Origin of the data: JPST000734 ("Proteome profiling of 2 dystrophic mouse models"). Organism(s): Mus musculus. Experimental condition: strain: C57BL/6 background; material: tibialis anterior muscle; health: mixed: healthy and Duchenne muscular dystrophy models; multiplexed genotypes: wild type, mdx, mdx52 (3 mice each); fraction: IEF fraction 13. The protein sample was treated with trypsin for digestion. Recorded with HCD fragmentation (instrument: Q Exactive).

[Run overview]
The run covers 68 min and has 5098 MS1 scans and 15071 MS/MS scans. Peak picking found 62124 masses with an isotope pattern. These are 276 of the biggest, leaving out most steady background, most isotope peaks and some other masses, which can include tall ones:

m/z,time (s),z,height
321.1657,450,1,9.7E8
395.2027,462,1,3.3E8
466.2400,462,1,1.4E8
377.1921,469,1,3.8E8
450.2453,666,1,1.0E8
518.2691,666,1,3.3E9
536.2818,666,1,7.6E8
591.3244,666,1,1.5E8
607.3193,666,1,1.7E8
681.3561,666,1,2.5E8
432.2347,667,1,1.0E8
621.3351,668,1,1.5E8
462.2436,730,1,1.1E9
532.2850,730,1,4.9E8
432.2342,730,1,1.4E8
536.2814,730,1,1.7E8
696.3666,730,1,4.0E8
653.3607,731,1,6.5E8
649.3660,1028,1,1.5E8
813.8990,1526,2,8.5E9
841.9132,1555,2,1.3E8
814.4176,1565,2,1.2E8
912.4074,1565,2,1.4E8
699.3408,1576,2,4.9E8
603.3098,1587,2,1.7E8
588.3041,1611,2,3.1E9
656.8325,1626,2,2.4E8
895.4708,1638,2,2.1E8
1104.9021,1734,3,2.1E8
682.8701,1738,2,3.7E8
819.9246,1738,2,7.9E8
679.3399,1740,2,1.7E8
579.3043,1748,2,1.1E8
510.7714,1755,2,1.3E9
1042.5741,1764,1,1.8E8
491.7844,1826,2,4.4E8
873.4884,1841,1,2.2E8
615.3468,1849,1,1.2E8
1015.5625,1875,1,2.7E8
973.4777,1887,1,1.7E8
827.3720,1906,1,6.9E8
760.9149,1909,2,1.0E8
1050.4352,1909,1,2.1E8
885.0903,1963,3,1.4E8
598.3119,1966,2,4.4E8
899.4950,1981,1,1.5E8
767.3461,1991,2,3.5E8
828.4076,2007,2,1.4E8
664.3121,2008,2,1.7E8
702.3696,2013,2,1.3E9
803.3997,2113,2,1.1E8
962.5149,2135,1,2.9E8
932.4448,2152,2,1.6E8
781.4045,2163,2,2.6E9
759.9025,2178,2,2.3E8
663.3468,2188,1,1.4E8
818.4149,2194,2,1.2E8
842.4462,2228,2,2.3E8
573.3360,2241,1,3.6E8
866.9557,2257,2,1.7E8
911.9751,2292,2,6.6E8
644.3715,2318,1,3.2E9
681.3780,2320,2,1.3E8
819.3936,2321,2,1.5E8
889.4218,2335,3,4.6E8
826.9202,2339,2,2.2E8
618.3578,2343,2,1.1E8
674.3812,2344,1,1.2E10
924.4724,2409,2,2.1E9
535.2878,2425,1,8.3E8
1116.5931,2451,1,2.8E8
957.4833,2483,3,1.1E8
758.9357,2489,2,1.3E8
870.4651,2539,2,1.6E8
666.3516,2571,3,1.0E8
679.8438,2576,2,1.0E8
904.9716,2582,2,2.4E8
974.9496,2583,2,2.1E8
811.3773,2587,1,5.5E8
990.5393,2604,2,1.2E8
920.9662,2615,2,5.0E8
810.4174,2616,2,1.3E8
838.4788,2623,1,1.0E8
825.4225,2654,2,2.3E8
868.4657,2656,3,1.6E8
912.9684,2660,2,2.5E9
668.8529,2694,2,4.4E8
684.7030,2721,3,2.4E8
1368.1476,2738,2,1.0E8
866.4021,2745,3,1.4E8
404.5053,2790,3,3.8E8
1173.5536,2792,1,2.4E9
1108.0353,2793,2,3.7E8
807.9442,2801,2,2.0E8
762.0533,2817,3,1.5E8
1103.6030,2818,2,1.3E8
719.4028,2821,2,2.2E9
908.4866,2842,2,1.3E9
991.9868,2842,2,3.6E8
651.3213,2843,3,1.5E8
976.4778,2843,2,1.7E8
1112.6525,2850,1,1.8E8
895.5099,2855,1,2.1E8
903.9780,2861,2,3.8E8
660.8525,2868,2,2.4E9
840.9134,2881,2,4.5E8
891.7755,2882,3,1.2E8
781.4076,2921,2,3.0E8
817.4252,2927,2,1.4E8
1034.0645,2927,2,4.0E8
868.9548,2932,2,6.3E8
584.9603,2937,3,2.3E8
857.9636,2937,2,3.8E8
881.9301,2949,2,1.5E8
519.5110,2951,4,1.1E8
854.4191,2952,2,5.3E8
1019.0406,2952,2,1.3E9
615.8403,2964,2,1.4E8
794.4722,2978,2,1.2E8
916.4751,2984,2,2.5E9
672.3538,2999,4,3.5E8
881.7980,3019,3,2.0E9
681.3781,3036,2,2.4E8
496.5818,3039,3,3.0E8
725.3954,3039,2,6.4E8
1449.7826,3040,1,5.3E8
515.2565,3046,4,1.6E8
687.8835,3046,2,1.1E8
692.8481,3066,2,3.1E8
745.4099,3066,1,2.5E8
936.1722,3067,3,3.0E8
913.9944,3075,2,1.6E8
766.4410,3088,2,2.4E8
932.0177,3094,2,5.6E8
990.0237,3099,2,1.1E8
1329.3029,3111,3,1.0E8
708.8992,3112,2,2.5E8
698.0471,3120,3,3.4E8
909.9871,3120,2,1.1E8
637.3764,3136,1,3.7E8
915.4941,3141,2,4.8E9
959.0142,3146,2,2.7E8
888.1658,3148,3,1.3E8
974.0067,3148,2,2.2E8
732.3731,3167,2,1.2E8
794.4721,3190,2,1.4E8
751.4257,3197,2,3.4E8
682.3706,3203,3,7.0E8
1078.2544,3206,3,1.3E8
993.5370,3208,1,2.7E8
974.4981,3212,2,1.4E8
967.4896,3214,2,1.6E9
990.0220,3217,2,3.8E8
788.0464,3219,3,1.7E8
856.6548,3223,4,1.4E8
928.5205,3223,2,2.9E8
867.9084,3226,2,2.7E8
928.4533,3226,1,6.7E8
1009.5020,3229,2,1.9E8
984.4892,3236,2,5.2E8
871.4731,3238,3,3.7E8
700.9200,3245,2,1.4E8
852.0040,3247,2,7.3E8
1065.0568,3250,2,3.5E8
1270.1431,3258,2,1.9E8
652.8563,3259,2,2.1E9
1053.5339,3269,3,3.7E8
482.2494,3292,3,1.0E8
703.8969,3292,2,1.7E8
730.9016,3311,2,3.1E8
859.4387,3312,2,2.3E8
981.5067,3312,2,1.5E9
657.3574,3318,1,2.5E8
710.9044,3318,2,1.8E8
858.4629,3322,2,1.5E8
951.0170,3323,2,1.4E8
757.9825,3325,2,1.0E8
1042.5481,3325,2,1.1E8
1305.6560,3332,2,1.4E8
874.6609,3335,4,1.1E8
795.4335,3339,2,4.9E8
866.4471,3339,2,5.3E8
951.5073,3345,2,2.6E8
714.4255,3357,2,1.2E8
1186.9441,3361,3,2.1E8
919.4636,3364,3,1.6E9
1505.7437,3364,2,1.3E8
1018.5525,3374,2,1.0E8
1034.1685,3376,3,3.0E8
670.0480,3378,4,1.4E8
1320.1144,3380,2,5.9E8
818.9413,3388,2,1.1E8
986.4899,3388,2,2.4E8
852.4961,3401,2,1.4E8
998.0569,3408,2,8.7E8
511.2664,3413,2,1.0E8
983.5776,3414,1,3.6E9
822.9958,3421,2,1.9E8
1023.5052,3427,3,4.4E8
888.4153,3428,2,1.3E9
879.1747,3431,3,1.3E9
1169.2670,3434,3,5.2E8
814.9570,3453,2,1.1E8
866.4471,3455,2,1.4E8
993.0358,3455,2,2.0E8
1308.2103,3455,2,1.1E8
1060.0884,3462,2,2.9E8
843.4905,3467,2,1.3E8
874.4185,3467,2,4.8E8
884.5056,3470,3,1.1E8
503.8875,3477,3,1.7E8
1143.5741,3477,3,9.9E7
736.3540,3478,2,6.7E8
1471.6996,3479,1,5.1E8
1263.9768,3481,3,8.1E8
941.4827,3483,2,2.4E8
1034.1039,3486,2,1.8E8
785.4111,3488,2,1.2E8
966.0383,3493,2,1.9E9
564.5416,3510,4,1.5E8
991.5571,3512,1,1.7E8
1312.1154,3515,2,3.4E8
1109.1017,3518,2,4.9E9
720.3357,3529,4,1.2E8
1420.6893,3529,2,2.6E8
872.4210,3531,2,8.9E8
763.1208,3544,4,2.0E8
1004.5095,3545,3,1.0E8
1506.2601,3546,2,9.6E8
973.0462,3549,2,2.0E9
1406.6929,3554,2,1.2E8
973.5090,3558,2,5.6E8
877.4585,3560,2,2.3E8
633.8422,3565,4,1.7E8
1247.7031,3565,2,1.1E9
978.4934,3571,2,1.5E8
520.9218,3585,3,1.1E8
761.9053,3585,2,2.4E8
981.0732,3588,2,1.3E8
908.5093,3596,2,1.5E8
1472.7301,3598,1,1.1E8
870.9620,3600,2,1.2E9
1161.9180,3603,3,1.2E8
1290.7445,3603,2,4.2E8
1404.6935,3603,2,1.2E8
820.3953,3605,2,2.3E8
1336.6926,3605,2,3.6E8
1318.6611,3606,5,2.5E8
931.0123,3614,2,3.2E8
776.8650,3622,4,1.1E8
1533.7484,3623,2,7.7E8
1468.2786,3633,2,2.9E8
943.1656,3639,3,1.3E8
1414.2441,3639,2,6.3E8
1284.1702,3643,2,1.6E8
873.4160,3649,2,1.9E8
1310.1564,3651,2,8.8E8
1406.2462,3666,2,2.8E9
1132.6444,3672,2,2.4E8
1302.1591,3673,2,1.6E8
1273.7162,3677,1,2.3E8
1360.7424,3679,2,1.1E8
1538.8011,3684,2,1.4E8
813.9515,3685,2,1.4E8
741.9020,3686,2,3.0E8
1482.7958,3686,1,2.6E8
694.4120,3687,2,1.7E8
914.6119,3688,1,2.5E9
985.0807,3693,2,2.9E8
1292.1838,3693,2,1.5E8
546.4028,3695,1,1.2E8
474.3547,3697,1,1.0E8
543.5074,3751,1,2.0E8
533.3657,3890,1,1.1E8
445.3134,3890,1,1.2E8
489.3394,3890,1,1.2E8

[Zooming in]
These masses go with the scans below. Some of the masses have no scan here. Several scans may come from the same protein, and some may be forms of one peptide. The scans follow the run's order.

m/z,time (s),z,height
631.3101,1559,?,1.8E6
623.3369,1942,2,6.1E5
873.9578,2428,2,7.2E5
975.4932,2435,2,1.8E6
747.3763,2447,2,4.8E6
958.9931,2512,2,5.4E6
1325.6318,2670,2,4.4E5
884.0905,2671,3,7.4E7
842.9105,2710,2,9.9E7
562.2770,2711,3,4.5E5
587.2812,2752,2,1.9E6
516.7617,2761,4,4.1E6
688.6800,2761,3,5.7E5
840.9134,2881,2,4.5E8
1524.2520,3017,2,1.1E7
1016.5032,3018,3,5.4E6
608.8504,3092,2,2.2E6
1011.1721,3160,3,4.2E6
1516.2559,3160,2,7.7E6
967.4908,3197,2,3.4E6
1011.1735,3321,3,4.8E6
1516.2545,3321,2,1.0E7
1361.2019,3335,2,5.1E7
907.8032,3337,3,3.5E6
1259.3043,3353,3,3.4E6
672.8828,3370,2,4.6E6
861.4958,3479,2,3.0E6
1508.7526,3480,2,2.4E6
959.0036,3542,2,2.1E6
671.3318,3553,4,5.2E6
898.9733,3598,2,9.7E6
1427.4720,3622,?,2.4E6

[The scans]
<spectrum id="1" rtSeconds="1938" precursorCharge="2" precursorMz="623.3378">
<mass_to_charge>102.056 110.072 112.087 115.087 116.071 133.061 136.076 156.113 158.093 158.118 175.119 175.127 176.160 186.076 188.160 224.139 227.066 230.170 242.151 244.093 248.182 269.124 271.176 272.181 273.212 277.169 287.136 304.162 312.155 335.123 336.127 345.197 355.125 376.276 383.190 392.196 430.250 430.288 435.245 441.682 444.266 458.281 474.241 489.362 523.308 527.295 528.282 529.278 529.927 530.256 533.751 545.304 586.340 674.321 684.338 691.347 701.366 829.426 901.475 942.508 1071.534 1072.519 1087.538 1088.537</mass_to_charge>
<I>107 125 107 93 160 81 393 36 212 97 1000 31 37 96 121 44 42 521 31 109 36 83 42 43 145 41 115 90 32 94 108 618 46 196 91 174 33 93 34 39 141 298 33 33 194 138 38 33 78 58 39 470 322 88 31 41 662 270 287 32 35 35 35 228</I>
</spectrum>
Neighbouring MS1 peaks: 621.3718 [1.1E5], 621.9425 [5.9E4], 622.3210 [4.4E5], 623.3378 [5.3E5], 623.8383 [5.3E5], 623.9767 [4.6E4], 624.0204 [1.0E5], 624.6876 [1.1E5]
Candidate sequences:
1. (tmt)-DIQDQLER [0.99]
Labelled peaks: {"imm. E": 102.056, "imm. R-NH3": 112.087, "y1-NH3": 158.093, "y1": 175.119, "tag ion": 230.170, "int IQ": 242.151, "int QD": 244.093, "y2-NH3": 287.136, "y2": 304.162, "b1": 345.197, "a2": 430.288, "b2": 458.281, "y4-H2O": 527.295, "y4-NH3": 528.282, "y4": 545.304, "b3": 586.340, "b4-NH3": 684.338, "b4": 701.366, "b5": 829.426, "y7": 901.475, "b6": 942.508}

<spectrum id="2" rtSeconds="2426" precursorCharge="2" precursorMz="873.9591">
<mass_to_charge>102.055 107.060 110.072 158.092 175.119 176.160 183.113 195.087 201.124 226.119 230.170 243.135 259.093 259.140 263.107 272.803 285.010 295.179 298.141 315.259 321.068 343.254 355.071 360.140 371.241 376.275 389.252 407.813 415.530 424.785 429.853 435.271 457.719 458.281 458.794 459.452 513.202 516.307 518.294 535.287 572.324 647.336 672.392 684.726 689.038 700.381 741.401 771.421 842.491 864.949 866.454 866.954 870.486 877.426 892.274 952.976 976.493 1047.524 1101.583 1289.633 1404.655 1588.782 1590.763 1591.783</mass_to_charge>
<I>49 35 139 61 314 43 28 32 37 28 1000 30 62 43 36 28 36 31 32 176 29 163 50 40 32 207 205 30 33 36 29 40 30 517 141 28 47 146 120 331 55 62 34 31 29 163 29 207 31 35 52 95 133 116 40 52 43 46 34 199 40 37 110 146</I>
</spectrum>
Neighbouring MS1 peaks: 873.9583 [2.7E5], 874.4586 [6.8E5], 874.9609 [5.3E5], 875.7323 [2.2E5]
Candidate sequences:
1. (tmt)-LDNQAVTEEELTR [0.99]
Labelled peaks: {"imm. E": 102.055, "y1-NH3": 158.092, "y1": 175.119, "int VT-H2O": 183.113, "int VT": 201.124, "tag ion": 230.170, "int EL": 243.135, "int EE": 259.093, "y2-NH3": 259.140, "a1": 315.259, "b1": 343.254, "int TEE": 360.140, "y3-H2O": 371.241, "y3": 389.252, "b2": 458.281, "y4": 518.294, "b3": 572.324, "y5": 647.336, "a4": 672.392, "b4": 700.381, "b5": 771.421, "a6": 842.491, "precursor-H2O(2+)": 864.949, "b6": 870.486, "y7": 877.426, "y8": 976.493, "y9": 1047.524, "y11": 1289.633, "y12": 1404.655}

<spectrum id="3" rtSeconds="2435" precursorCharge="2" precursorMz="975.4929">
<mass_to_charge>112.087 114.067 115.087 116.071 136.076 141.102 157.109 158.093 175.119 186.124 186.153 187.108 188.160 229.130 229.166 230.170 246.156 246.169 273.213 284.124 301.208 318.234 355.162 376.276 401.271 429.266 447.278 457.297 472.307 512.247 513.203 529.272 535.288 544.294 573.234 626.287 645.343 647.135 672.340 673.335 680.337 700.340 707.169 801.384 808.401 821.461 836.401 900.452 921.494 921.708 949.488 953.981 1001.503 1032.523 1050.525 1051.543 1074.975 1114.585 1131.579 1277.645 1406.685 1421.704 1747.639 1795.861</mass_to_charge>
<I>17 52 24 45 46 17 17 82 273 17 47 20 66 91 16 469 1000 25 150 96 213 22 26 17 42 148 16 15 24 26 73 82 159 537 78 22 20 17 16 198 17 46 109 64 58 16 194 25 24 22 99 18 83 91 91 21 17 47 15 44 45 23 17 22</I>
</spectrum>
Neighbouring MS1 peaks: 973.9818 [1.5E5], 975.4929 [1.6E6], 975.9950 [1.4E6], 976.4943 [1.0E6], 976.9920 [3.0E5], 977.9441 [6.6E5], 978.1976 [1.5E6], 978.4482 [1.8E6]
Candidate sequences:
1. (tmt)-AQDEYLTVTGNPADAR [0.99]
Labelled peaks: {"imm. R-NH3": 112.087, "imm. Y": 136.076, "y1-H2O": 157.109, "y1-NH3": 158.093, "y1": 175.119, "y2-NH3": 229.130, "tag ion": 230.170, "y2": 246.156, "a1": 273.213, "int PAD": 284.124, "b1": 301.208, "int PADA": 355.162, "a2": 401.271, "b2": 429.266, "y5-NH3": 512.247, "y5": 529.272, "b3": 544.294, "y6-NH3": 626.287, "a4": 645.343, "b4": 673.335, "y7": 700.340, "y8": 801.384, "a5": 808.401, "b5": 836.401, "y9": 900.452, "a6": 921.494, "b6": 949.488, "y10": 1001.503, "b7-H2O": 1032.523, "b7": 1050.525, "y11": 1114.585, "b8-H2O": 1131.579, "y12": 1277.645, "y13": 1406.685, "b11": 1421.704}

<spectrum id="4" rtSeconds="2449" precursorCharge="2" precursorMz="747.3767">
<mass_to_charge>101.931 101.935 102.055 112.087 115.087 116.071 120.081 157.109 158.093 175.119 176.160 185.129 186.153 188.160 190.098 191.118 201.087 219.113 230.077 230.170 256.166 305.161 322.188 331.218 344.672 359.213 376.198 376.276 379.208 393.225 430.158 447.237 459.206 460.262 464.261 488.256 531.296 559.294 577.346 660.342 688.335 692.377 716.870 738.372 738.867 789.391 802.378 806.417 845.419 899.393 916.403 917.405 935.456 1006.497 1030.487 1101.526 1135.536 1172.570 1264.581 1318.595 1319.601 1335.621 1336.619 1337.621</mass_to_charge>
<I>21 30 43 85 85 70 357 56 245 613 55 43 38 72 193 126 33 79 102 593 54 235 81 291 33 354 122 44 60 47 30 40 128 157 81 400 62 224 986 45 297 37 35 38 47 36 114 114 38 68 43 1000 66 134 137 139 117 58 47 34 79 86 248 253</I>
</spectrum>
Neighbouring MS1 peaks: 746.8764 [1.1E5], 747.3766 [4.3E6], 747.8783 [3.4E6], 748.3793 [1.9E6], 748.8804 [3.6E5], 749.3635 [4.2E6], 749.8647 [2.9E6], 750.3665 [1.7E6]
Candidate sequences:
1. (tmt)-EEAENN(deam)LAAFR [0.99]
Labelled peaks: {"imm. E": 102.055, "imm. R-NH3": 112.087, "imm. F": 120.081, "y1-H2O": 157.109, "y1-NH3": 158.093, "y1": 175.119, "int LA": 185.129, "int AF-CO": 191.118, "int EA": 201.087, "int AF": 219.113, "int NN(deam)": 230.077, "tag ion": 230.170, "int LAA": 256.166, "y2-NH3": 305.161, "y2": 322.188, "a1": 331.218, "b1": 359.213, "y3-NH3": 376.198, "y3": 393.225, "int AENN(deam)": 430.158, "y4-NH3": 447.237, "a2": 460.262, "y4": 464.261, "b2": 488.256, "a3": 531.296, "b3": 559.294, "y5": 577.346, "a4": 660.342, "b4": 688.335, "y6": 692.377, "precursor-H2O(2+)": 738.372, "precursor-NH3(2+)": 738.867, "y7-NH3": 789.391, "b5": 802.378, "y7": 806.417, "b6-H2O": 899.393, "b6": 917.405, "y8": 935.456, "y9": 1006.497, "b7": 1030.487, "b8": 1101.526, "y10": 1135.536, "b9": 1172.570}

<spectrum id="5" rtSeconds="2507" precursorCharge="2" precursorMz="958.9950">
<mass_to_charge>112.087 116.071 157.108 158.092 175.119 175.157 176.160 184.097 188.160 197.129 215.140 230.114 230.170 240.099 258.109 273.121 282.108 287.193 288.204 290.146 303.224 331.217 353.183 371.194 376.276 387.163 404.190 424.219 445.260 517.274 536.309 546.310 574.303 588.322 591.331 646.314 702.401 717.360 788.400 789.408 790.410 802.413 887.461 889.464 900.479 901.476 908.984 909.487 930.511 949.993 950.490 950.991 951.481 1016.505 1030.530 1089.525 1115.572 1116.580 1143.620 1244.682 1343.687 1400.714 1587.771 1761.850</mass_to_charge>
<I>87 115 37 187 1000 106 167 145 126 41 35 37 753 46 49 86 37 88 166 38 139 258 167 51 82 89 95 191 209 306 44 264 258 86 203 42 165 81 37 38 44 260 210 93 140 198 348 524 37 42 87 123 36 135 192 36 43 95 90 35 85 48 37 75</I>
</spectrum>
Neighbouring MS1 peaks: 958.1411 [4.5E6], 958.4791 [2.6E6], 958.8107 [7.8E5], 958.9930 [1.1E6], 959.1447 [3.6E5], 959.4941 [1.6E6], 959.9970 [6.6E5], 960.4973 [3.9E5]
Candidate sequences:
1. (tmt)-TNEK(succ)VELQELNDR [0.90]
Labelled peaks: {"imm. R-NH3": 112.087, "y1-H2O": 157.108, "y1-NH3": 158.092, "y1": 175.119, "int QE-CO": 230.114, "tag ion": 230.170, "int QE-H2O": 240.099, "int QE": 258.109, "y2-NH3": 273.121, "y2": 290.146, "a1": 303.224, "b1": 331.217, "int ELQ-H2O": 353.183, "int ELQ": 371.194, "y3-NH3": 387.163, "y3": 404.190, "b2": 445.260, "y4": 517.274, "a3": 546.310, "b3": 574.303, "y5": 646.314, "b4": 802.413, "y7": 887.461, "b5": 901.476, "precursor-H2O(2+)": 949.993, "precursor-NH3(2+)": 950.490, "precursor-NH3(2+)+i": 950.991, "y8": 1016.505, "b6": 1030.530, "y9": 1115.572, "b7": 1143.620, "y10": 1343.687, "b9": 1400.714}

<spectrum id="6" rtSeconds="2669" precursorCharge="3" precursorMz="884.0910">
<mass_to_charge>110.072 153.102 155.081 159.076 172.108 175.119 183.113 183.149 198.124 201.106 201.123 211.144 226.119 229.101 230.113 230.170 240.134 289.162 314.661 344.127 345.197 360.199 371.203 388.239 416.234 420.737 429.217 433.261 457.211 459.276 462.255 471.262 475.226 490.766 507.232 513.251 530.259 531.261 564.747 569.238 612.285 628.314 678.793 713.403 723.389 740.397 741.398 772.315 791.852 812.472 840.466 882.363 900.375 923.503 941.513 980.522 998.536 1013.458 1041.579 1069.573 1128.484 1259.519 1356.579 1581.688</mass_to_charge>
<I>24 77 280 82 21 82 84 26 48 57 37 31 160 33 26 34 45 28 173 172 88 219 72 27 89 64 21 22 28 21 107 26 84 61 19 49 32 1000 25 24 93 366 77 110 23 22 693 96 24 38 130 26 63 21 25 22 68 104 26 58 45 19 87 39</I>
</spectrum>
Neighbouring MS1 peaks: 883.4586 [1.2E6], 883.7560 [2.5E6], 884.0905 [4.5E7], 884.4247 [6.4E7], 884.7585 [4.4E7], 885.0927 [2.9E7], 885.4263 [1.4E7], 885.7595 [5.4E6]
Candidate sequences:
1. (tmt)-DADPLVTGAPGAPMDLQC(cam)HDANR [0.99]
Labelled peaks: {"imm. H": 110.072, "int PG": 155.081, "int TG": 159.076, "y1": 175.119, "int VT-H2O": 183.113, "int PL-CO": 183.149, "int PM-CO": 201.106, "int VT": 201.123, "int PL": 211.144, "int GAP": 226.119, "int PM": 229.101, "int TGA": 230.113, "tag ion": 230.170, "y2": 289.162, "int PMD": 344.127, "b1": 345.197, "y3": 360.199, "a2": 388.239, "b2": 416.234, "y4-H2O": 457.211, "y4": 475.226, "y8(2+)": 507.232, "b3-H2O": 513.251, "b3": 531.261, "y9(2+)": 564.747, "int PGAPMD": 569.238, "y5": 612.285, "b4": 628.314, "y11(2+)": 678.793, "a5": 713.403, "b5-H2O": 723.389, "b5": 741.398, "y6": 772.315, "a6": 812.472, "b6": 840.466, "y7-H2O": 882.363, "y7": 900.375, "b7-H2O": 923.503, "b7": 941.513, "b8-H2O": 980.522, "b8": 998.536, "y8": 1013.458, "a9": 1041.579, "b9": 1069.573, "y9": 1128.484, "y10": 1259.519, "y11": 1356.579, "y14": 1581.688}

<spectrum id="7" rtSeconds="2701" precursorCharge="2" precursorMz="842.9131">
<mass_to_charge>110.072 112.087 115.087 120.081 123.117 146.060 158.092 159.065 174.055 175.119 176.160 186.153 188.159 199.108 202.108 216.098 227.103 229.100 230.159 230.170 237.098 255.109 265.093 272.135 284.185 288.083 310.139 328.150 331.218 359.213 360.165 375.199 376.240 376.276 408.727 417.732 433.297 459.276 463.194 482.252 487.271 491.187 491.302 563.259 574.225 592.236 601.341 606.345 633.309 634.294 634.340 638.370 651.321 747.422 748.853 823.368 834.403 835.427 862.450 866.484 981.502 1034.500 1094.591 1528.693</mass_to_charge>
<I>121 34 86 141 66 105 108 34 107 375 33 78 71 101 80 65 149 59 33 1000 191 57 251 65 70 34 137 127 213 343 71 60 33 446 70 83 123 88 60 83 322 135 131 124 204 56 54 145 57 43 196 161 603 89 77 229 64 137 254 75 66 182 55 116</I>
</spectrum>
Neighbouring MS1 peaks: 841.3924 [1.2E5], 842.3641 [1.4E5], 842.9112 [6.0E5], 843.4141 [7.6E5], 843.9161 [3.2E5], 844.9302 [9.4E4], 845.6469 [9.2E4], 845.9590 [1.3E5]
Candidate sequences:
1. (tmt)-EQFLDGDAW(kyn)TNR [0.85]
Labelled peaks: {"imm. R-NH3": 112.087, "imm. F": 120.081, "y1-NH3": 158.092, "y1": 175.119, "int TN": 216.098, "tag ion": 230.170, "y2-NH3": 272.135, "int DGD": 288.083, "a1": 331.218, "b1": 359.213, "a2": 459.276, "b2": 487.271, "y4-NH3": 563.259, "a3": 606.345, "y5-H2O": 633.309, "y5-NH3": 634.294, "b3": 634.340, "y5": 651.321, "b4": 747.422, "y7": 823.368, "precursor-NH3(2+)": 834.403, "b5": 862.450, "b7": 1034.500}

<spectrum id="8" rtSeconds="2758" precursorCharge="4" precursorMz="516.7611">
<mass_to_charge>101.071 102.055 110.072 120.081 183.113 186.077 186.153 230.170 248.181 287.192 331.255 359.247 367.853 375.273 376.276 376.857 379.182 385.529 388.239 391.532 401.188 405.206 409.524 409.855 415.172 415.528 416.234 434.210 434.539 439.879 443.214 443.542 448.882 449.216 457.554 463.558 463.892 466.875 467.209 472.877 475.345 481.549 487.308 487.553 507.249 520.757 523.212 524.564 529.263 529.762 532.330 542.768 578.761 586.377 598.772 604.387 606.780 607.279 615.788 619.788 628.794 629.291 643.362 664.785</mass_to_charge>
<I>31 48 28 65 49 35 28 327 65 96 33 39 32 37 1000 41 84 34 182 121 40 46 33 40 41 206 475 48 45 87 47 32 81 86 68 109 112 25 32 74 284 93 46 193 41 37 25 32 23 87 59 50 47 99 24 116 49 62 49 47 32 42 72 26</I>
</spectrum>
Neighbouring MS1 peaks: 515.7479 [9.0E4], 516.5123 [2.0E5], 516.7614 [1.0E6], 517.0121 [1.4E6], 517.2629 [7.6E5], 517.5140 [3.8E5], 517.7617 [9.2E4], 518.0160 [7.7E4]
Candidate sequences:
1. (tmt)-GEVQTVTFDTDEVK(tmt) plus a calcium ion in place of two protons (+37.947 Da), site not determined [0.90]
Labelled peaks: {"imm. Q": 101.071, "imm. E": 102.055, "imm. F": 120.081, "tag ion": 230.170, "b1": 287.192, "y1-NH3": 359.247, "y1": 376.276, "y4(2+)": 379.182, "a2": 388.239, "b2": 416.234, "y2": 475.345, "a3": 487.308, "y3-H2O": 586.377, "y3": 604.387, "b4": 643.362}

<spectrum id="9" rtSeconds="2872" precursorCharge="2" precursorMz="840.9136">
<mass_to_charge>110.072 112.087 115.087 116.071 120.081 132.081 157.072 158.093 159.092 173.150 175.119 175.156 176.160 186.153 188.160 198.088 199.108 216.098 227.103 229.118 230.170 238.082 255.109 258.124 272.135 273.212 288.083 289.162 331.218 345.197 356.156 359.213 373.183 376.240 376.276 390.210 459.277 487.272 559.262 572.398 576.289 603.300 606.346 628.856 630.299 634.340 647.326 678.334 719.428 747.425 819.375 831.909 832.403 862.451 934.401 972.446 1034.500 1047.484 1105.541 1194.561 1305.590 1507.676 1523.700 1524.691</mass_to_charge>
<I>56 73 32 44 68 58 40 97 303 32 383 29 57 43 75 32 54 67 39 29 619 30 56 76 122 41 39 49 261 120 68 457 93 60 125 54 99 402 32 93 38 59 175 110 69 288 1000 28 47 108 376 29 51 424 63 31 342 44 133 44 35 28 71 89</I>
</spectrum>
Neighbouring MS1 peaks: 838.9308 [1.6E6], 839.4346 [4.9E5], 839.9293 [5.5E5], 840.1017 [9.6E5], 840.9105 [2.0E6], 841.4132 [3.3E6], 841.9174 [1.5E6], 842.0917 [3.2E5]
Against scan 7, this peptide measures about 4.00 Da lighter. The peaks in common include scan 7's b1, b2, b3, b4, b5, b7 and y1. Moved by the same mass: that scan's y5 to 647.326, y7 to 819.375.
Candidate sequences:
1. (tmt)-EQFLDGDAWTNR [0.99]
Labelled peaks: {"imm. R-NH3": 112.087, "imm. F": 120.081, "y1-NH3": 158.093, "imm. W": 159.092, "y1": 175.119, "int TN-H2O": 198.088, "int TN": 216.098, "int LD": 229.118, "tag ion": 230.170, "int AW": 258.124, "y2-NH3": 272.135, "int DGD": 288.083, "y2": 289.162, "a1": 331.218, "b1": 359.213, "y3-NH3": 373.183, "y3": 390.210, "a2": 459.277, "b2": 487.272, "y4-NH3": 559.262, "y4": 576.289, "a3": 606.346, "y5-NH3": 630.299, "b3": 634.340, "y5": 647.326, "a4": 719.428, "b4": 747.425, "y7": 819.375, "precursor-H2O(2+)": 831.909, "precursor-NH3(2+)": 832.403, "b5": 862.451, "y8": 934.401, "b7": 1034.500, "y9": 1047.484, "b8": 1105.541, "y10": 1194.561, "y11-NH3": 1305.590}

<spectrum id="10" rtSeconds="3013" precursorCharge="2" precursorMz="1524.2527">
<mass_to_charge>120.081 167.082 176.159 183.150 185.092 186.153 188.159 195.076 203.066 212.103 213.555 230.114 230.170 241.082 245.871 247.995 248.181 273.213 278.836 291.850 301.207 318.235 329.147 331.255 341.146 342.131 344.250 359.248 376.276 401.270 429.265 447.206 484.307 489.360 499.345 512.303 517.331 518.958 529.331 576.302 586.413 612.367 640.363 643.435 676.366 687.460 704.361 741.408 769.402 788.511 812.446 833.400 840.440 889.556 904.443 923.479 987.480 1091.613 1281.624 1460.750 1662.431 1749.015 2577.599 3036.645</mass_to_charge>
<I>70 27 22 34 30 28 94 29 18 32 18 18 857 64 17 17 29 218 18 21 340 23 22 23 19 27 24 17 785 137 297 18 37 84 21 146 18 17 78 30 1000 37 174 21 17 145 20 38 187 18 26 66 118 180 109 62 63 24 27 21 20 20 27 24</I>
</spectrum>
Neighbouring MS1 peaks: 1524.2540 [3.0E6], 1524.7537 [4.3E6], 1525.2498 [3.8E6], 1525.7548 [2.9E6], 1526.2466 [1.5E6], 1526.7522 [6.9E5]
Candidate sequences:
1. (tmt)-AQM(ox)QEAM(ox)TQEVSDVFSDTTTPIK(tmt) [0.98]
Labelled peaks: {"imm. F": 120.081, "int SD": 203.066, "int TQ-H2O": 212.103, "int TQ": 230.114, "tag ion": 230.170, "a1": 273.213, "b1": 301.207, "int QEA": 329.147, "y1-NH3": 359.248, "y1": 376.276, "a2": 401.270, "b2": 429.265, "y2": 489.360, "b3-CH4SO": 512.303, "b3": 576.302, "y3": 586.413, "b4-CH4SO": 640.363, "a4": 676.366, "y4": 687.460, "b4": 704.361, "b5-CH4SO": 769.402, "y5": 788.511, "b5": 833.400, "b6-CH4SO": 840.440, "y6": 889.556, "b6": 904.443, "b7-CH4SO": 987.480, "y8": 1091.613}

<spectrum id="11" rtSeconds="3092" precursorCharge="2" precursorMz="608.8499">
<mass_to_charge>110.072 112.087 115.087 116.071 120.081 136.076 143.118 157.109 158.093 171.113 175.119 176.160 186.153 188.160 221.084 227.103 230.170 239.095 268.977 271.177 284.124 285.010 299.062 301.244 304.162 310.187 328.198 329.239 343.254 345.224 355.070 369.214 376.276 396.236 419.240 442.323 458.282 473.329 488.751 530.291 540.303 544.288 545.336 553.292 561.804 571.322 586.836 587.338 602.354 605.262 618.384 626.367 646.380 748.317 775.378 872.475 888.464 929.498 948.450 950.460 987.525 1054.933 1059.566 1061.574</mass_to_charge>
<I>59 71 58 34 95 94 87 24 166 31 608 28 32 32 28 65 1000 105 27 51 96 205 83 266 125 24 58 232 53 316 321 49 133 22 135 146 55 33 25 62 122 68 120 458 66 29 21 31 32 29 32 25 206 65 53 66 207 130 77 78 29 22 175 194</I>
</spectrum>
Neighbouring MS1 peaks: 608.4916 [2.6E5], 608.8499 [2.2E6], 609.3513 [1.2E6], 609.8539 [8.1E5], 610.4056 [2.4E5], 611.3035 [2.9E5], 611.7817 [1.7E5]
Candidate sequences:
1. (tmt)-VLCTPEGIR [0.99]
Labelled peaks: {"imm. R-NH3": 112.087, "y1-H2O": 157.109, "y1-NH3": 158.093, "y1": 175.119, "tag ion": 230.170, "y2-NH3": 271.177, "int PEG": 284.124, "a1": 301.244, "y3-NH3": 328.198, "b1": 329.239, "y3": 345.224, "b2": 442.323, "b3": 545.336, "y5": 571.322, "a4": 618.384, "b4": 646.380, "y7": 775.378, "b6": 872.475, "y8": 888.464, "b7": 929.498}

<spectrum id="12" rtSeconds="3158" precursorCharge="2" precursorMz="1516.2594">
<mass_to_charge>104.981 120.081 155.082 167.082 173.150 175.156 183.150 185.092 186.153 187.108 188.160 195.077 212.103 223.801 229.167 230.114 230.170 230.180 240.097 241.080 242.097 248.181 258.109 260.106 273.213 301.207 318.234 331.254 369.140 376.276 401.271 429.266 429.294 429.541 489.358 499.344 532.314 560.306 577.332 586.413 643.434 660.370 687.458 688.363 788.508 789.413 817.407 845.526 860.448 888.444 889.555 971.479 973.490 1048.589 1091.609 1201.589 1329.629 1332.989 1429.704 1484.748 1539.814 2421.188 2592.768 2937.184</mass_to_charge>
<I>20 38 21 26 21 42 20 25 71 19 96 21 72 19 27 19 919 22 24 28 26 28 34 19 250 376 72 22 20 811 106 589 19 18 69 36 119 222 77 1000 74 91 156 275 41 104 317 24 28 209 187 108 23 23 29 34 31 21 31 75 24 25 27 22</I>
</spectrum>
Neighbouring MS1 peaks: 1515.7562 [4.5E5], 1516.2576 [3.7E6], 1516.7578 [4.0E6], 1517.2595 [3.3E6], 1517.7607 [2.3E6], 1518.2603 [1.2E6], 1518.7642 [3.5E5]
Compared with scan 10, the neutral mass is about 15.99 Da lighter. Recurring here: scan 10's b2, y1, y2, y3, y4, y5, y6 and y8. Moved by the same mass: scan 10's b3 to 560.306, b4 to 688.363, b5 to 817.407, b6 to 888.444.
Candidate sequences:
1. (tmt)-AQMQEAM(ox)TQEVSDVFSDTTTPIK(tmt) [0.99]
Labelled peaks: {"imm. F": 120.081, "int VS": 187.108, "int TQ-H2O": 212.103, "int TQ": 230.114, "tag ion": 230.170, "int QE-H2O": 240.097, "int QE": 258.109, "int QM": 260.106, "a1": 273.213, "b1": 301.207, "y1": 376.276, "a2": 401.271, "b2": 429.266, "y2": 489.358, "a3": 532.314, "b3": 560.306, "y3": 586.413, "a4": 660.370, "y4": 687.458, "b4": 688.363, "y5": 788.508, "a5": 789.413, "b5": 817.407, "a6": 860.448, "b6": 888.444, "y6": 889.555, "b7-CH4SO": 971.479, "y8": 1091.609, "b10-CH4SO": 1329.629, "y12": 1539.814}

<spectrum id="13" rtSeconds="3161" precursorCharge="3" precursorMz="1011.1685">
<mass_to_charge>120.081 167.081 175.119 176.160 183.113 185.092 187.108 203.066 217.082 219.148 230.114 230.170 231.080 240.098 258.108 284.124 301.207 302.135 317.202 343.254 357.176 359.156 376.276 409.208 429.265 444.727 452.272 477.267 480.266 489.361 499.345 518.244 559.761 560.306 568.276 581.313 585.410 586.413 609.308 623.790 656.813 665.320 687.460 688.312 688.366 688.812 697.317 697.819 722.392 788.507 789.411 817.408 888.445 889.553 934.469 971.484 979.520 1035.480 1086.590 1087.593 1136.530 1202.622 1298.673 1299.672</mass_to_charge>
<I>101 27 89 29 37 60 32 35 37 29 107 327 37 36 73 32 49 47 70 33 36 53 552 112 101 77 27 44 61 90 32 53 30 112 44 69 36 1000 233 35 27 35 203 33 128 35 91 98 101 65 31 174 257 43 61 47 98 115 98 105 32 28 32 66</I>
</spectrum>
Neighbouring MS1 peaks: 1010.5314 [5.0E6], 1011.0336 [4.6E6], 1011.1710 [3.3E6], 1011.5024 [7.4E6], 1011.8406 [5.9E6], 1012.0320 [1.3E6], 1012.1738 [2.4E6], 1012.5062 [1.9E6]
The same neutral mass as scan 12, at another charge and at about the same time. The peaks in common include scan 12's b5, b6, y1, y2, y3, y4, y5 and y6.
Candidate sequences:
1. (tmt)-AQMQEAM(ox)TQEVSDVFSDTTTPIK(tmt) [0.99]
Labelled peaks: {"imm. F": 120.081, "int VS": 187.108, "int SD": 203.066, "int DT": 217.082, "int TQ": 230.114, "tag ion": 230.170, "int QE-H2O": 240.098, "int QE": 258.108, "int VSD-H2O": 284.124, "b1": 301.207, "int VSD": 302.135, "int QEV": 357.176, "int TQE": 359.156, "y1": 376.276, "b2": 429.265, "y2": 489.361, "b3": 560.306, "y3": 586.413, "y4": 687.460, "b4": 688.366, "y5": 788.507, "a5": 789.411, "b5": 817.408, "b6": 888.445, "y6": 889.553, "b7-CH4SO": 971.484, "b7": 1035.480, "b8": 1136.530}

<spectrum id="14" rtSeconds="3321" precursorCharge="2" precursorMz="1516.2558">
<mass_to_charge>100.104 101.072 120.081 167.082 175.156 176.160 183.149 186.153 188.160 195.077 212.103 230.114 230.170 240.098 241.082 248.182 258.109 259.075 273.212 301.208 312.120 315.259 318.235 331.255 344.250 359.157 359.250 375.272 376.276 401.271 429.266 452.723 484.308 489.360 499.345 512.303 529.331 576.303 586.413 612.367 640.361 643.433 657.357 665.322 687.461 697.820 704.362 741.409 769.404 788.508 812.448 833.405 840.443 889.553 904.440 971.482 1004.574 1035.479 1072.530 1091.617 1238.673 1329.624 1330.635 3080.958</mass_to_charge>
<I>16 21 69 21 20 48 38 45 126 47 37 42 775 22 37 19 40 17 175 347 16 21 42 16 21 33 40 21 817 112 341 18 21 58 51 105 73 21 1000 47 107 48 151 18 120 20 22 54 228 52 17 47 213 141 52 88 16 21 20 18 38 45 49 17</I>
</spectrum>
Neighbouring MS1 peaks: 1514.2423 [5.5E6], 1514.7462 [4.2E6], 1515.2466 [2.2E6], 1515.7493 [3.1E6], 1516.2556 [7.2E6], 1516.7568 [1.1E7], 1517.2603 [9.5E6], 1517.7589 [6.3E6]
Same precursor as scan 12, but 3 min later. A modification may sit on another residue here, which would move the fragments between the two sites. The peaks in common include scan 12's b2, y1, y2, y3, y4, y5, y6 and y8.
Candidate sequences:
1. (tmt)-AQM(ox)QEAMTQEVSDVFSDTTTPIK(tmt) [0.99]
Labelled peaks: {"imm. Q": 101.072, "imm. F": 120.081, "int TQ-H2O": 212.103, "int TQ": 230.114, "tag ion": 230.170, "int QE-H2O": 240.098, "int QE": 258.109, "a1": 273.212, "b1": 301.208, "int TQE": 359.157, "y1-NH3": 359.250, "y1": 376.276, "a2": 401.271, "b2": 429.266, "y2": 489.360, "b3-CH4SO": 512.303, "b3": 576.303, "y3": 586.413, "b4-CH4SO": 640.361, "y4": 687.461, "b4": 704.362, "b5-CH4SO": 769.404, "y5": 788.508, "b5": 833.405, "b6-CH4SO": 840.443, "y6": 889.553, "b6": 904.440, "b7-CH4SO": 971.482, "y7": 1004.574, "b7": 1035.479, "b8-CH4SO": 1072.530, "y8": 1091.617, "y9": 1238.673, "b10-CH4SO": 1329.624, "b10-CH4SO+i": 1330.635}

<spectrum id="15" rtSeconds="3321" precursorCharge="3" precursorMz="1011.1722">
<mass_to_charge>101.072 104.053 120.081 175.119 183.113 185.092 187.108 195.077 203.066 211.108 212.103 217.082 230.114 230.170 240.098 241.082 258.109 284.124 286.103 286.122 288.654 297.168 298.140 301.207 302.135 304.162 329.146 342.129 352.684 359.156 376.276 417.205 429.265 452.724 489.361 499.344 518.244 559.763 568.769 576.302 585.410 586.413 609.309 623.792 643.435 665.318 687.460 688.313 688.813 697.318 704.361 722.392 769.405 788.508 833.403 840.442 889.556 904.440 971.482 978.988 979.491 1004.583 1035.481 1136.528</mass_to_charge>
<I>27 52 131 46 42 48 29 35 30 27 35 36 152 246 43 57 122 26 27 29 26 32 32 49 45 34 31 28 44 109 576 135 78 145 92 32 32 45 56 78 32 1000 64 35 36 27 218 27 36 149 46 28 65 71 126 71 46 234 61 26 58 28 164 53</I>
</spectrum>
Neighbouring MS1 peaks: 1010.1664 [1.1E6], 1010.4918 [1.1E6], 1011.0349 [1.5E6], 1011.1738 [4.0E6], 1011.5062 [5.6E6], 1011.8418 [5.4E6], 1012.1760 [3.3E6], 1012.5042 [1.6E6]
Same neutral mass as scan 14, at another charge and at about the same time. Recurring here: scan 14's b7, y1, y2, y3, y4, y5, y6 and y7.
Candidate sequences:
1. (tmt)-AQM(ox)QEAMTQEVSDVFSDTTTPIK(tmt) [0.99]
Labelled peaks: {"imm. Q": 101.072, "imm. M": 104.053, "imm. F": 120.081, "int VS": 187.108, "int SD": 203.066, "int TQ-H2O": 212.103, "int DT": 217.082, "int TQ": 230.114, "tag ion": 230.170, "int QE-H2O": 240.098, "int QE": 258.109, "int VSD-H2O": 284.124, "b1": 301.207, "int VSD": 302.135, "int QEA": 329.146, "int TQE": 359.156, "y1": 376.276, "b2": 429.265, "y2": 489.361, "b3": 576.302, "y3": 586.413, "y4": 687.460, "b4": 704.361, "b5-CH4SO": 769.405, "y5": 788.508, "b5": 833.403, "b6-CH4SO": 840.442, "y6": 889.556, "b6": 904.440, "b7-CH4SO": 971.482, "y7": 1004.583, "b7": 1035.481, "b8": 1136.528}

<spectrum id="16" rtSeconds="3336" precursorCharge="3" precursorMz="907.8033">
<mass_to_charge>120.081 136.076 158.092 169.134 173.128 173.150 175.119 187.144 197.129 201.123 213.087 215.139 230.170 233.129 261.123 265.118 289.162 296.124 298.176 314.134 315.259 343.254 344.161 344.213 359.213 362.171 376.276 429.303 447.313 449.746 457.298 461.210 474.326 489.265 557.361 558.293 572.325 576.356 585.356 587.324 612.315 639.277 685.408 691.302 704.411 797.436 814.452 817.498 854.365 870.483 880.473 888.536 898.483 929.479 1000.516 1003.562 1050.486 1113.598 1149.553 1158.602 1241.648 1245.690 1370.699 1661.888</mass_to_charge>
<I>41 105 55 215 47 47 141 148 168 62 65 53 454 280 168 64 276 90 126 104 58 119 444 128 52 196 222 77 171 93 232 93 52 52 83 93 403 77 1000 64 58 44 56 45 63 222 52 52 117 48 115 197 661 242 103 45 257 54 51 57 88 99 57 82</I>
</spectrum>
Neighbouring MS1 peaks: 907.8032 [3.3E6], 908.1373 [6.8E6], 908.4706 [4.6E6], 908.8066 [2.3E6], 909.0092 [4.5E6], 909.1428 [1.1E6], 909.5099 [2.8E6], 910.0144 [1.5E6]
Candidate sequences:
1. (tmt)-NLQPDTPYTITVVPVYTEGDGGR [0.99]
Labelled peaks: {"imm. Y": 136.076, "y1-NH3": 158.092, "int VP-CO": 169.134, "int TV-CO": 173.128, "y1": 175.119, "int TI-CO": 187.144, "int VP": 197.129, "int TV": 201.123, "int PD": 213.087, "int TI": 215.139, "tag ion": 230.170, "int PY-CO": 233.129, "int PY": 261.123, "int YT": 265.118, "y3": 289.162, "int PDT-H2O": 296.124, "int PDT": 314.134, "int TPY-H2O": 344.161, "b1": 344.213, "int TPY": 362.171, "a2": 429.303, "b2": 457.298, "y5": 461.210, "a3": 557.361, "b3": 585.356, "y7": 691.302, "b5": 797.436, "y8": 854.365, "a6": 870.483, "b6-H2O": 880.473, "b6": 898.483, "y10": 1050.486, "y11": 1149.553, "b8": 1158.602, "b9-H2O": 1241.648}

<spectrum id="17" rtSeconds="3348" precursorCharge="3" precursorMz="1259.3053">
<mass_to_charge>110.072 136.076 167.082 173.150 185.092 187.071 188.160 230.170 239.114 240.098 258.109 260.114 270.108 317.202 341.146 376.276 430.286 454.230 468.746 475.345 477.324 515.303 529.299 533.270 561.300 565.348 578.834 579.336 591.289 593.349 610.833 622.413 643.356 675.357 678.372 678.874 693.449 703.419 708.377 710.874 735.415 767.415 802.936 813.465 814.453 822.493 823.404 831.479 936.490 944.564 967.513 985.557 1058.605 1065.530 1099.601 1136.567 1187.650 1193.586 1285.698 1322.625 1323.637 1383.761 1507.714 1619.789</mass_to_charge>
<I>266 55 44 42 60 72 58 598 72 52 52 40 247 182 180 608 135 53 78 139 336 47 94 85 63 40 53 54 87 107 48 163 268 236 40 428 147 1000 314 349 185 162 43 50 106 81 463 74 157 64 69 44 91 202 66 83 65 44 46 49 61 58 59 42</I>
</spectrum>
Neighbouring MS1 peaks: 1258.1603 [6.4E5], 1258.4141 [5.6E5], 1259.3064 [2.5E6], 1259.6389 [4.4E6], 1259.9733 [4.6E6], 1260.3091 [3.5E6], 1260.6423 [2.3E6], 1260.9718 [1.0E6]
Candidate sequences:
1. (tmt)-SLYDDIEAGETTLPGDAIHTM(ox)IENLQPETK(tmt) [0.98]
Labelled peaks: {"imm. H": 110.072, "imm. Y": 136.076, "int GE": 187.071, "tag ion": 230.170, "int HT": 239.114, "int EAG-H2O": 240.098, "int EAG": 258.109, "int PGD": 270.108, "b1": 317.202, "int PGDA": 341.146, "y1": 376.276, "b2": 430.286, "int PGDAI": 454.230, "y2": 477.324, "int PGDAIH": 591.289, "b3": 593.349, "y4": 703.419, "b4": 708.377, "y5-H2O": 813.465, "y5-NH3": 814.453, "b5": 823.404, "y5": 831.479, "b6": 936.490, "y6": 944.564, "y7": 1058.605, "b7": 1065.530, "b8": 1136.567, "y8": 1187.650, "b9": 1193.586, "b10": 1322.625, "b10+i": 1323.637, "y10-CH4SO": 1383.761, "b13-H2O": 1619.789}

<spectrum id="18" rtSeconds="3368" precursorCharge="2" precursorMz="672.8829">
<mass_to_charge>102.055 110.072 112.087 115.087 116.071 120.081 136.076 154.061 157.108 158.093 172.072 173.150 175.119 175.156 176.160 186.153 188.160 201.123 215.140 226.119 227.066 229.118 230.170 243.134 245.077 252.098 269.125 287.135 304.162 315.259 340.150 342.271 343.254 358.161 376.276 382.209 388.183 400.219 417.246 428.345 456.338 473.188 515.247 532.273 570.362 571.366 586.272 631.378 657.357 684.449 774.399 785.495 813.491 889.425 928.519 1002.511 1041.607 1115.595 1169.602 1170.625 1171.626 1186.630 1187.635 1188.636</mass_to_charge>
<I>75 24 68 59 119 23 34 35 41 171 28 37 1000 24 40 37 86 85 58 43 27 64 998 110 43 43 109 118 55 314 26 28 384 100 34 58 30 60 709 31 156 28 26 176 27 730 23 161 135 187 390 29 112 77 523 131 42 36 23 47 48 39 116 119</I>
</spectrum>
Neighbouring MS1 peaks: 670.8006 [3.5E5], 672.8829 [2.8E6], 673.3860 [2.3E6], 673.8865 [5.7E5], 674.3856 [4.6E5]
Candidate sequences:
1. (tmt)-ILDLEDLER [0.99]
Labelled peaks: {"imm. E": 102.055, "imm. R-NH3": 112.087, "y1-H2O": 157.108, "y1-NH3": 158.093, "y1": 175.119, "int LD-CO": 201.123, "int LE-CO": 215.140, "int ED-H2O": 227.066, "int LD": 229.118, "tag ion": 230.170, "int LE": 243.134, "int ED": 245.077, "y2-NH3": 287.135, "y2": 304.162, "a1": 315.259, "int DLE-H2O": 340.150, "b1": 343.254, "int DLE": 358.161, "y3-NH3": 400.219, "y3": 417.246, "a2": 428.345, "b2": 456.338, "int DLED": 473.188, "y4-NH3": 515.247, "y4": 532.273, "b3": 571.366, "b4": 684.449, "y6": 774.399, "a5": 785.495, "b5": 813.491, "y7": 889.425, "b6": 928.519, "y8": 1002.511, "b7": 1041.607}

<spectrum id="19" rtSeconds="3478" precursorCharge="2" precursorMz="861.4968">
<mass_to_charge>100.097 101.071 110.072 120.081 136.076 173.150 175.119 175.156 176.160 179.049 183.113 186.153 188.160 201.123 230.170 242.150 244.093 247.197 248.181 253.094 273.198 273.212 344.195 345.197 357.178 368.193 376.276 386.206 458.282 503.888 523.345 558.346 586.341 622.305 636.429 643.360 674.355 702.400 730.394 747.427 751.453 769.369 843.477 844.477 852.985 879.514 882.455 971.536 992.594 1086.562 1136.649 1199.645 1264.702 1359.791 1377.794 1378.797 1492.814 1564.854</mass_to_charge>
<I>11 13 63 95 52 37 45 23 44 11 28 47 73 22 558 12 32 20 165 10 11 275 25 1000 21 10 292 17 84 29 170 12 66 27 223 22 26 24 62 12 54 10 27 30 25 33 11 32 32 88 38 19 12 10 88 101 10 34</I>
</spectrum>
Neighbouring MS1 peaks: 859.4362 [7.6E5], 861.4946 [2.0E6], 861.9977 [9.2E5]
Candidate sequences:
1. (tmt)-DIQGSLQDIFK(tmt) [0.99]
Labelled peaks: {"imm. Q": 101.071, "imm. F": 120.081, "int SL-H2O": 183.113, "int SL": 201.123, "tag ion": 230.170, "int IQ": 242.150, "int QD": 244.093, "b1": 345.197, "int LQD": 357.178, "y1": 376.276, "int IQGS": 386.206, "b2": 458.282, "y2": 523.345, "a3": 558.346, "b3": 586.341, "y3": 636.429, "b4": 643.360, "a5": 702.400, "b5": 730.394, "y4": 751.453, "b6": 843.477, "b6+i": 844.477, "precursor-NH3(2+)": 852.985, "y5": 879.514, "b7": 971.536, "y6": 992.594, "b8": 1086.562, "y8": 1136.649, "b9": 1199.645, "y9": 1264.702, "y10-H2O": 1359.791, "y10": 1377.794, "y10+i": 1378.797}

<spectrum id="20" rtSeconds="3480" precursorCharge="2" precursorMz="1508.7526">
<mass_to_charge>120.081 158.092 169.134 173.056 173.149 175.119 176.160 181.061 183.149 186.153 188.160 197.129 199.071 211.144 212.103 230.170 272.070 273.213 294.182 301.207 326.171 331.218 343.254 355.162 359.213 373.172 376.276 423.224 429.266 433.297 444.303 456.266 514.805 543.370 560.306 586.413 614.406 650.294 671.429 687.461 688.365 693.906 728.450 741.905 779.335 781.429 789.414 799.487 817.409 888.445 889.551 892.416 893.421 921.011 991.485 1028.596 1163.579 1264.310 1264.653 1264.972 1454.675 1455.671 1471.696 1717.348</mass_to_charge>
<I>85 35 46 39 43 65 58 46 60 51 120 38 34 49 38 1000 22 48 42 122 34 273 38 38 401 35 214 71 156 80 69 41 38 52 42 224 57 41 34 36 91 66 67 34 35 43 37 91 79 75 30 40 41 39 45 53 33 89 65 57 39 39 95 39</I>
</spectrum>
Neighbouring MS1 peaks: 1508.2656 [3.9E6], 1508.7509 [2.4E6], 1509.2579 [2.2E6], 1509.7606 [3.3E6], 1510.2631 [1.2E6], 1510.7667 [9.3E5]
Relative to scan 13, this peptide measures about 14.99 Da lighter. Shared peaks include that scan's b3, b4, b5, b6, y1, y3, y4 and y6.
Candidate sequences:
1. (tmt)-AQMQEAMTQ(deam)EVSDVFSDTTTPIK(tmt) [0.55]
2. (tmt)-AQMQEAMTQEVSDVFSDTTTPIK(tmt) as its M+1 isotope [0.35]
Deamidation and a 13C precursor both add about 1 Da.
Labelled peaks under the best match: {"imm. F": 120.081, "tag ion": 230.170, "a1": 273.213, "b1": 301.207, "y1": 376.276, "b2": 429.266, "b3": 560.306, "y3": 586.413, "y4": 687.461, "b4": 688.365, "a5": 789.414, "b5": 817.409, "b6": 888.445, "y6": 889.551}

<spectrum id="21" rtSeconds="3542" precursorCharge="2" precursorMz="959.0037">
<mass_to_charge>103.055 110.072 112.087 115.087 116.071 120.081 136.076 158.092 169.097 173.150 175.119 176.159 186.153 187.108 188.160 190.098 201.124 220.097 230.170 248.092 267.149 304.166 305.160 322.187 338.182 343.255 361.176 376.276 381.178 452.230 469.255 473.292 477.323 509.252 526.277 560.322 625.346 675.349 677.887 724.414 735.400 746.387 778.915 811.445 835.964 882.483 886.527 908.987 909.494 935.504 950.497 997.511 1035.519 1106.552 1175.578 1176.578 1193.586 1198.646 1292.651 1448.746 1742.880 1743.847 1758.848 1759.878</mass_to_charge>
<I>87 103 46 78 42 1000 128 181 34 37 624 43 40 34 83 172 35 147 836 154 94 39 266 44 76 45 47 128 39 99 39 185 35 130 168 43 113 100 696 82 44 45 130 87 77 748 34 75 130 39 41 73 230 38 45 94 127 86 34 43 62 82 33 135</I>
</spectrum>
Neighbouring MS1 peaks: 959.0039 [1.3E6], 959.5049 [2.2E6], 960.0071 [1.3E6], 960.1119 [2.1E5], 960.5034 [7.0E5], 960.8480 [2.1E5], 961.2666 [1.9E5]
Candidate sequences:
1. (tmt)-FISDK(succ)DASVVGFFR [0.85]
Labelled peaks: {"imm. R-NH3": 112.087, "imm. F": 120.081, "y1-NH3": 158.092, "int SV-H2O": 169.097, "y1": 175.119, "int SV": 187.108, "int IS": 201.124, "tag ion": 230.170, "int VGF": 304.166, "y2-NH3": 305.160, "y2": 322.187, "y3-NH3": 452.230, "y3": 469.255, "y4-NH3": 509.252, "y4": 526.277, "y5": 625.346, "y6": 724.414, "y7": 811.445, "y8": 882.483, "y9": 997.511, "b6": 1035.519, "b7": 1106.552, "b8-H2O": 1175.578, "b8": 1193.586, "b9": 1292.651, "b11": 1448.746, "b13": 1742.880}

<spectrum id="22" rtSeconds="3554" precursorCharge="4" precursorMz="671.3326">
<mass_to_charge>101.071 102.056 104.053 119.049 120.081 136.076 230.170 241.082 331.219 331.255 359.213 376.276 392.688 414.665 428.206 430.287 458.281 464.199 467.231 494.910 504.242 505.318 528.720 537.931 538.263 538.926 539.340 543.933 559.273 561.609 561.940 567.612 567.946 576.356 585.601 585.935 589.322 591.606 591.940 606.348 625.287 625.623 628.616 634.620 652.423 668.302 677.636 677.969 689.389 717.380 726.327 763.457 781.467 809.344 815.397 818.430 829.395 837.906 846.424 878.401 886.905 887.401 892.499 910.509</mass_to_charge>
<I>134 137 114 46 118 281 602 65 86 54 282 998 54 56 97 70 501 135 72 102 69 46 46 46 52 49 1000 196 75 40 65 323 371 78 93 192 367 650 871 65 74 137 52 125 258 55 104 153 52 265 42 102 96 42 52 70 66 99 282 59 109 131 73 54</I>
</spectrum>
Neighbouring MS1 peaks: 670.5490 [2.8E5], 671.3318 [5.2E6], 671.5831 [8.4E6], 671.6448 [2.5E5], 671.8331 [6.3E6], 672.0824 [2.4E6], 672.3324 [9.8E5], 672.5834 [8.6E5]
Candidate sequences:
1. (tmt)-EVMQEVAQLSQFDEELYK(tmt) + a calcium ion in place of two protons (+37.947 Da) (site open) [0.90]
Labelled peaks: {"imm. Q": 101.071, "imm. E": 102.056, "imm. M": 104.053, "imm. F": 120.081, "imm. Y": 136.076, "tag ion": 230.170, "a1": 331.219, "b1": 359.213, "y1": 376.276, "a2": 430.287, "b2": 458.281, "y2": 539.340, "b3": 589.322, "y3": 652.423, "a4": 689.389, "b4": 717.380, "y4-H2O": 763.457, "y4": 781.467, "a5": 818.430, "b5-NH3": 829.395, "b5": 846.424, "y5-H2O": 892.499, "y5": 910.509}

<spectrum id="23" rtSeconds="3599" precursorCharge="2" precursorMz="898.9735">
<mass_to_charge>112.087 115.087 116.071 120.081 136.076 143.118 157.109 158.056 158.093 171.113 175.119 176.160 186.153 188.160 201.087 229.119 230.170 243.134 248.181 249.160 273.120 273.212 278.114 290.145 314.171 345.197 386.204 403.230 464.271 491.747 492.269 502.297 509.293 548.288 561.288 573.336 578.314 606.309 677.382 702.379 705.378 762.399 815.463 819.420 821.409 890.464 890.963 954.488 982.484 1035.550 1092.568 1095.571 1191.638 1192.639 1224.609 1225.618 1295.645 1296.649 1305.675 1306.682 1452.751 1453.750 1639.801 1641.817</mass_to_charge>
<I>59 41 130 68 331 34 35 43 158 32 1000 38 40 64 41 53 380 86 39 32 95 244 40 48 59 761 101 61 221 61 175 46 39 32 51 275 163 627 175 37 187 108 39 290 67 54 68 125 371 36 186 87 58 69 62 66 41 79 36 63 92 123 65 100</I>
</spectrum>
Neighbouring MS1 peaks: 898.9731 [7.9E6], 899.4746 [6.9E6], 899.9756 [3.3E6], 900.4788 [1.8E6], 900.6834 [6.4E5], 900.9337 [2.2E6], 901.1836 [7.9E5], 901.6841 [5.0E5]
Candidate sequences:
1. (tmt)-DFNVGGYIQ(deam)AVLDR [0.99]
Labelled peaks: {"imm. R-NH3": 112.087, "imm. F": 120.081, "imm. Y": 136.076, "int AV-CO": 143.118, "y1-H2O": 157.109, "y1-NH3": 158.093, "int AV": 171.113, "y1": 175.119, "int Q(deam)A": 201.087, "int LD": 229.119, "tag ion": 230.170, "int IQ(deam)": 243.134, "y2-NH3": 273.120, "int GGY": 278.114, "y2": 290.145, "int IQ(deam)A": 314.171, "b1": 345.197, "y3-NH3": 386.204, "y3": 403.230, "a2": 464.271, "b2": 492.269, "y4": 502.297, "y5": 573.336, "a3": 578.314, "b3": 606.309, "a4": 677.382, "y6": 702.379, "b4": 705.378, "b5": 762.399, "y7": 815.463, "b6": 819.420, "precursor-NH3(2+)": 890.464, "precursor-NH3(2+)+i": 890.963, "a7": 954.488, "b7": 982.484, "y9": 1035.550, "y10": 1092.568, "b8": 1095.571, "y11": 1191.638, "y11+i": 1192.639, "b9": 1224.609, "b9+i": 1225.618, "b10": 1295.645, "y12": 1305.675, "y13": 1452.751, "y13+i": 1453.750}

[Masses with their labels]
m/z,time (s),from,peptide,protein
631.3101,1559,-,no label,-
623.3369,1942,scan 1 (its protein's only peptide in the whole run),(tmt)-DIQDQLER,Cdk14 (rests on one peptide)
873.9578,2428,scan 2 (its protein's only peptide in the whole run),(tmt)-LDNQAVTEEELTR,Cfap410 (rests on one peptide)
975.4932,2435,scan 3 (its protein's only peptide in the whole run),(tmt)-AQDEYLTVTGNPADAR,Crybg3 (rests on one peptide)
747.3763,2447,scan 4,(tmt)-EEAENN(deam)LAAFR,Des
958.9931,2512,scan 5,(tmt)-TNEK(succ)VELQELNDR,Des (or a close relative)
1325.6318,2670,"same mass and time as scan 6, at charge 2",(tmt)-DADPLVTGAPGAPMDLQC(cam)HDANR,Myom2
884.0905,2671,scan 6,(tmt)-DADPLVTGAPGAPMDLQC(cam)HDANR,Myom2
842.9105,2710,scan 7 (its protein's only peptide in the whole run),(tmt)-EQFLDGDAW(kyn)TNR,Calr (rests on one peptide)
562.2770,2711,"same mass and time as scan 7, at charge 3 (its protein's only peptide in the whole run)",(tmt)-EQFLDGDAW(kyn)TNR,Calr (rests on one peptide)
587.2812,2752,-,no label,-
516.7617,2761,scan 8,"(tmt)-GEVQTVTFDTDEVK(tmt) and a calcium ion in place of two protons (+37.947 Da), position not fixed by the fragments",Col12a1
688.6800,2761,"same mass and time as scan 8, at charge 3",(tmt)-GEVQTVTFDTDEVK(tmt) + a calcium ion in place of two protons (+37.947 Da) (site open),Col12a1
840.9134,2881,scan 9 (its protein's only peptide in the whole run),(tmt)-EQFLDGDAWTNR,Calr (rests on one peptide)
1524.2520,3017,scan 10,(tmt)-AQM(ox)QEAM(ox)TQEVSDVFSDTTTPIK(tmt),Vcl
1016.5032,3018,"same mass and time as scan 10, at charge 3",(tmt)-AQM(ox)QEAM(ox)TQEVSDVFSDTTTPIK(tmt),Vcl
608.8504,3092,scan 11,(tmt)-VLCTPEGIR,Myom2
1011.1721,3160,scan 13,(tmt)-AQMQEAM(ox)TQEVSDVFSDTTTPIK(tmt),Vcl
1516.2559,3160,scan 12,(tmt)-AQMQEAM(ox)TQEVSDVFSDTTTPIK(tmt),Vcl
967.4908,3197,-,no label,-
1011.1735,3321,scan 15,(tmt)-AQM(ox)QEAMTQEVSDVFSDTTTPIK(tmt),Vcl
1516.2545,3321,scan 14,(tmt)-AQM(ox)QEAMTQEVSDVFSDTTTPIK(tmt),Vcl
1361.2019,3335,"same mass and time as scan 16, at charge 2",(tmt)-NLQPDTPYTITVVPVYTEGDGGR,Col12a1
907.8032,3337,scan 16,(tmt)-NLQPDTPYTITVVPVYTEGDGGR,Col12a1
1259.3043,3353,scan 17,(tmt)-SLYDDIEAGETTLPGDAIHTM(ox)IENLQPETK(tmt),Col12a1
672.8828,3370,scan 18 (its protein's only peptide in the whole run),(tmt)-ILDLEDLER,Daam1 (rests on one peptide)
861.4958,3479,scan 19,(tmt)-DIQGSLQDIFK(tmt),Cdh13
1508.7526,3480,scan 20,(tmt)-AQMQEAMTQ(deam)EVSDVFSDTTTPIK(tmt) (uncertain),Vcl
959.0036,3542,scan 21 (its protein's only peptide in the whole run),(tmt)-FISDK(succ)DASVVGFFR,Pdia3 (rests on one peptide)
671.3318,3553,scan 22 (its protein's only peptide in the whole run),(tmt)-EVMQEVAQLSQFDEELYK(tmt) + a calcium ion in place of two protons (+37.947 Da) (site open),Sars1 (rests on one peptide)
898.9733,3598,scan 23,(tmt)-DFNVGGYIQ(deam)AVLDR,Pygm
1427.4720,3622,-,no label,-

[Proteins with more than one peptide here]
- Scans 4 and 5: 2 peptides of Desmin (Des, P31001). These scans cover residues 105-117 and 201-211 of its 469 residues. 1 of the peptides could also come from a close relative.
- Scans 6 and 11: 2 peptides of Myomesin 2 (Myom2, Q14BI5). These scans cover residues 374-396 and 1240-1248 of its 1463 residues.
- Scans 8, 16 and 17: 3 peptides of Collagen alpha-1(XII) chain (Col12a1, Q60847). These scans cover residues 941-970, 1904-1926 and 2630-2643 of its 3120 residues.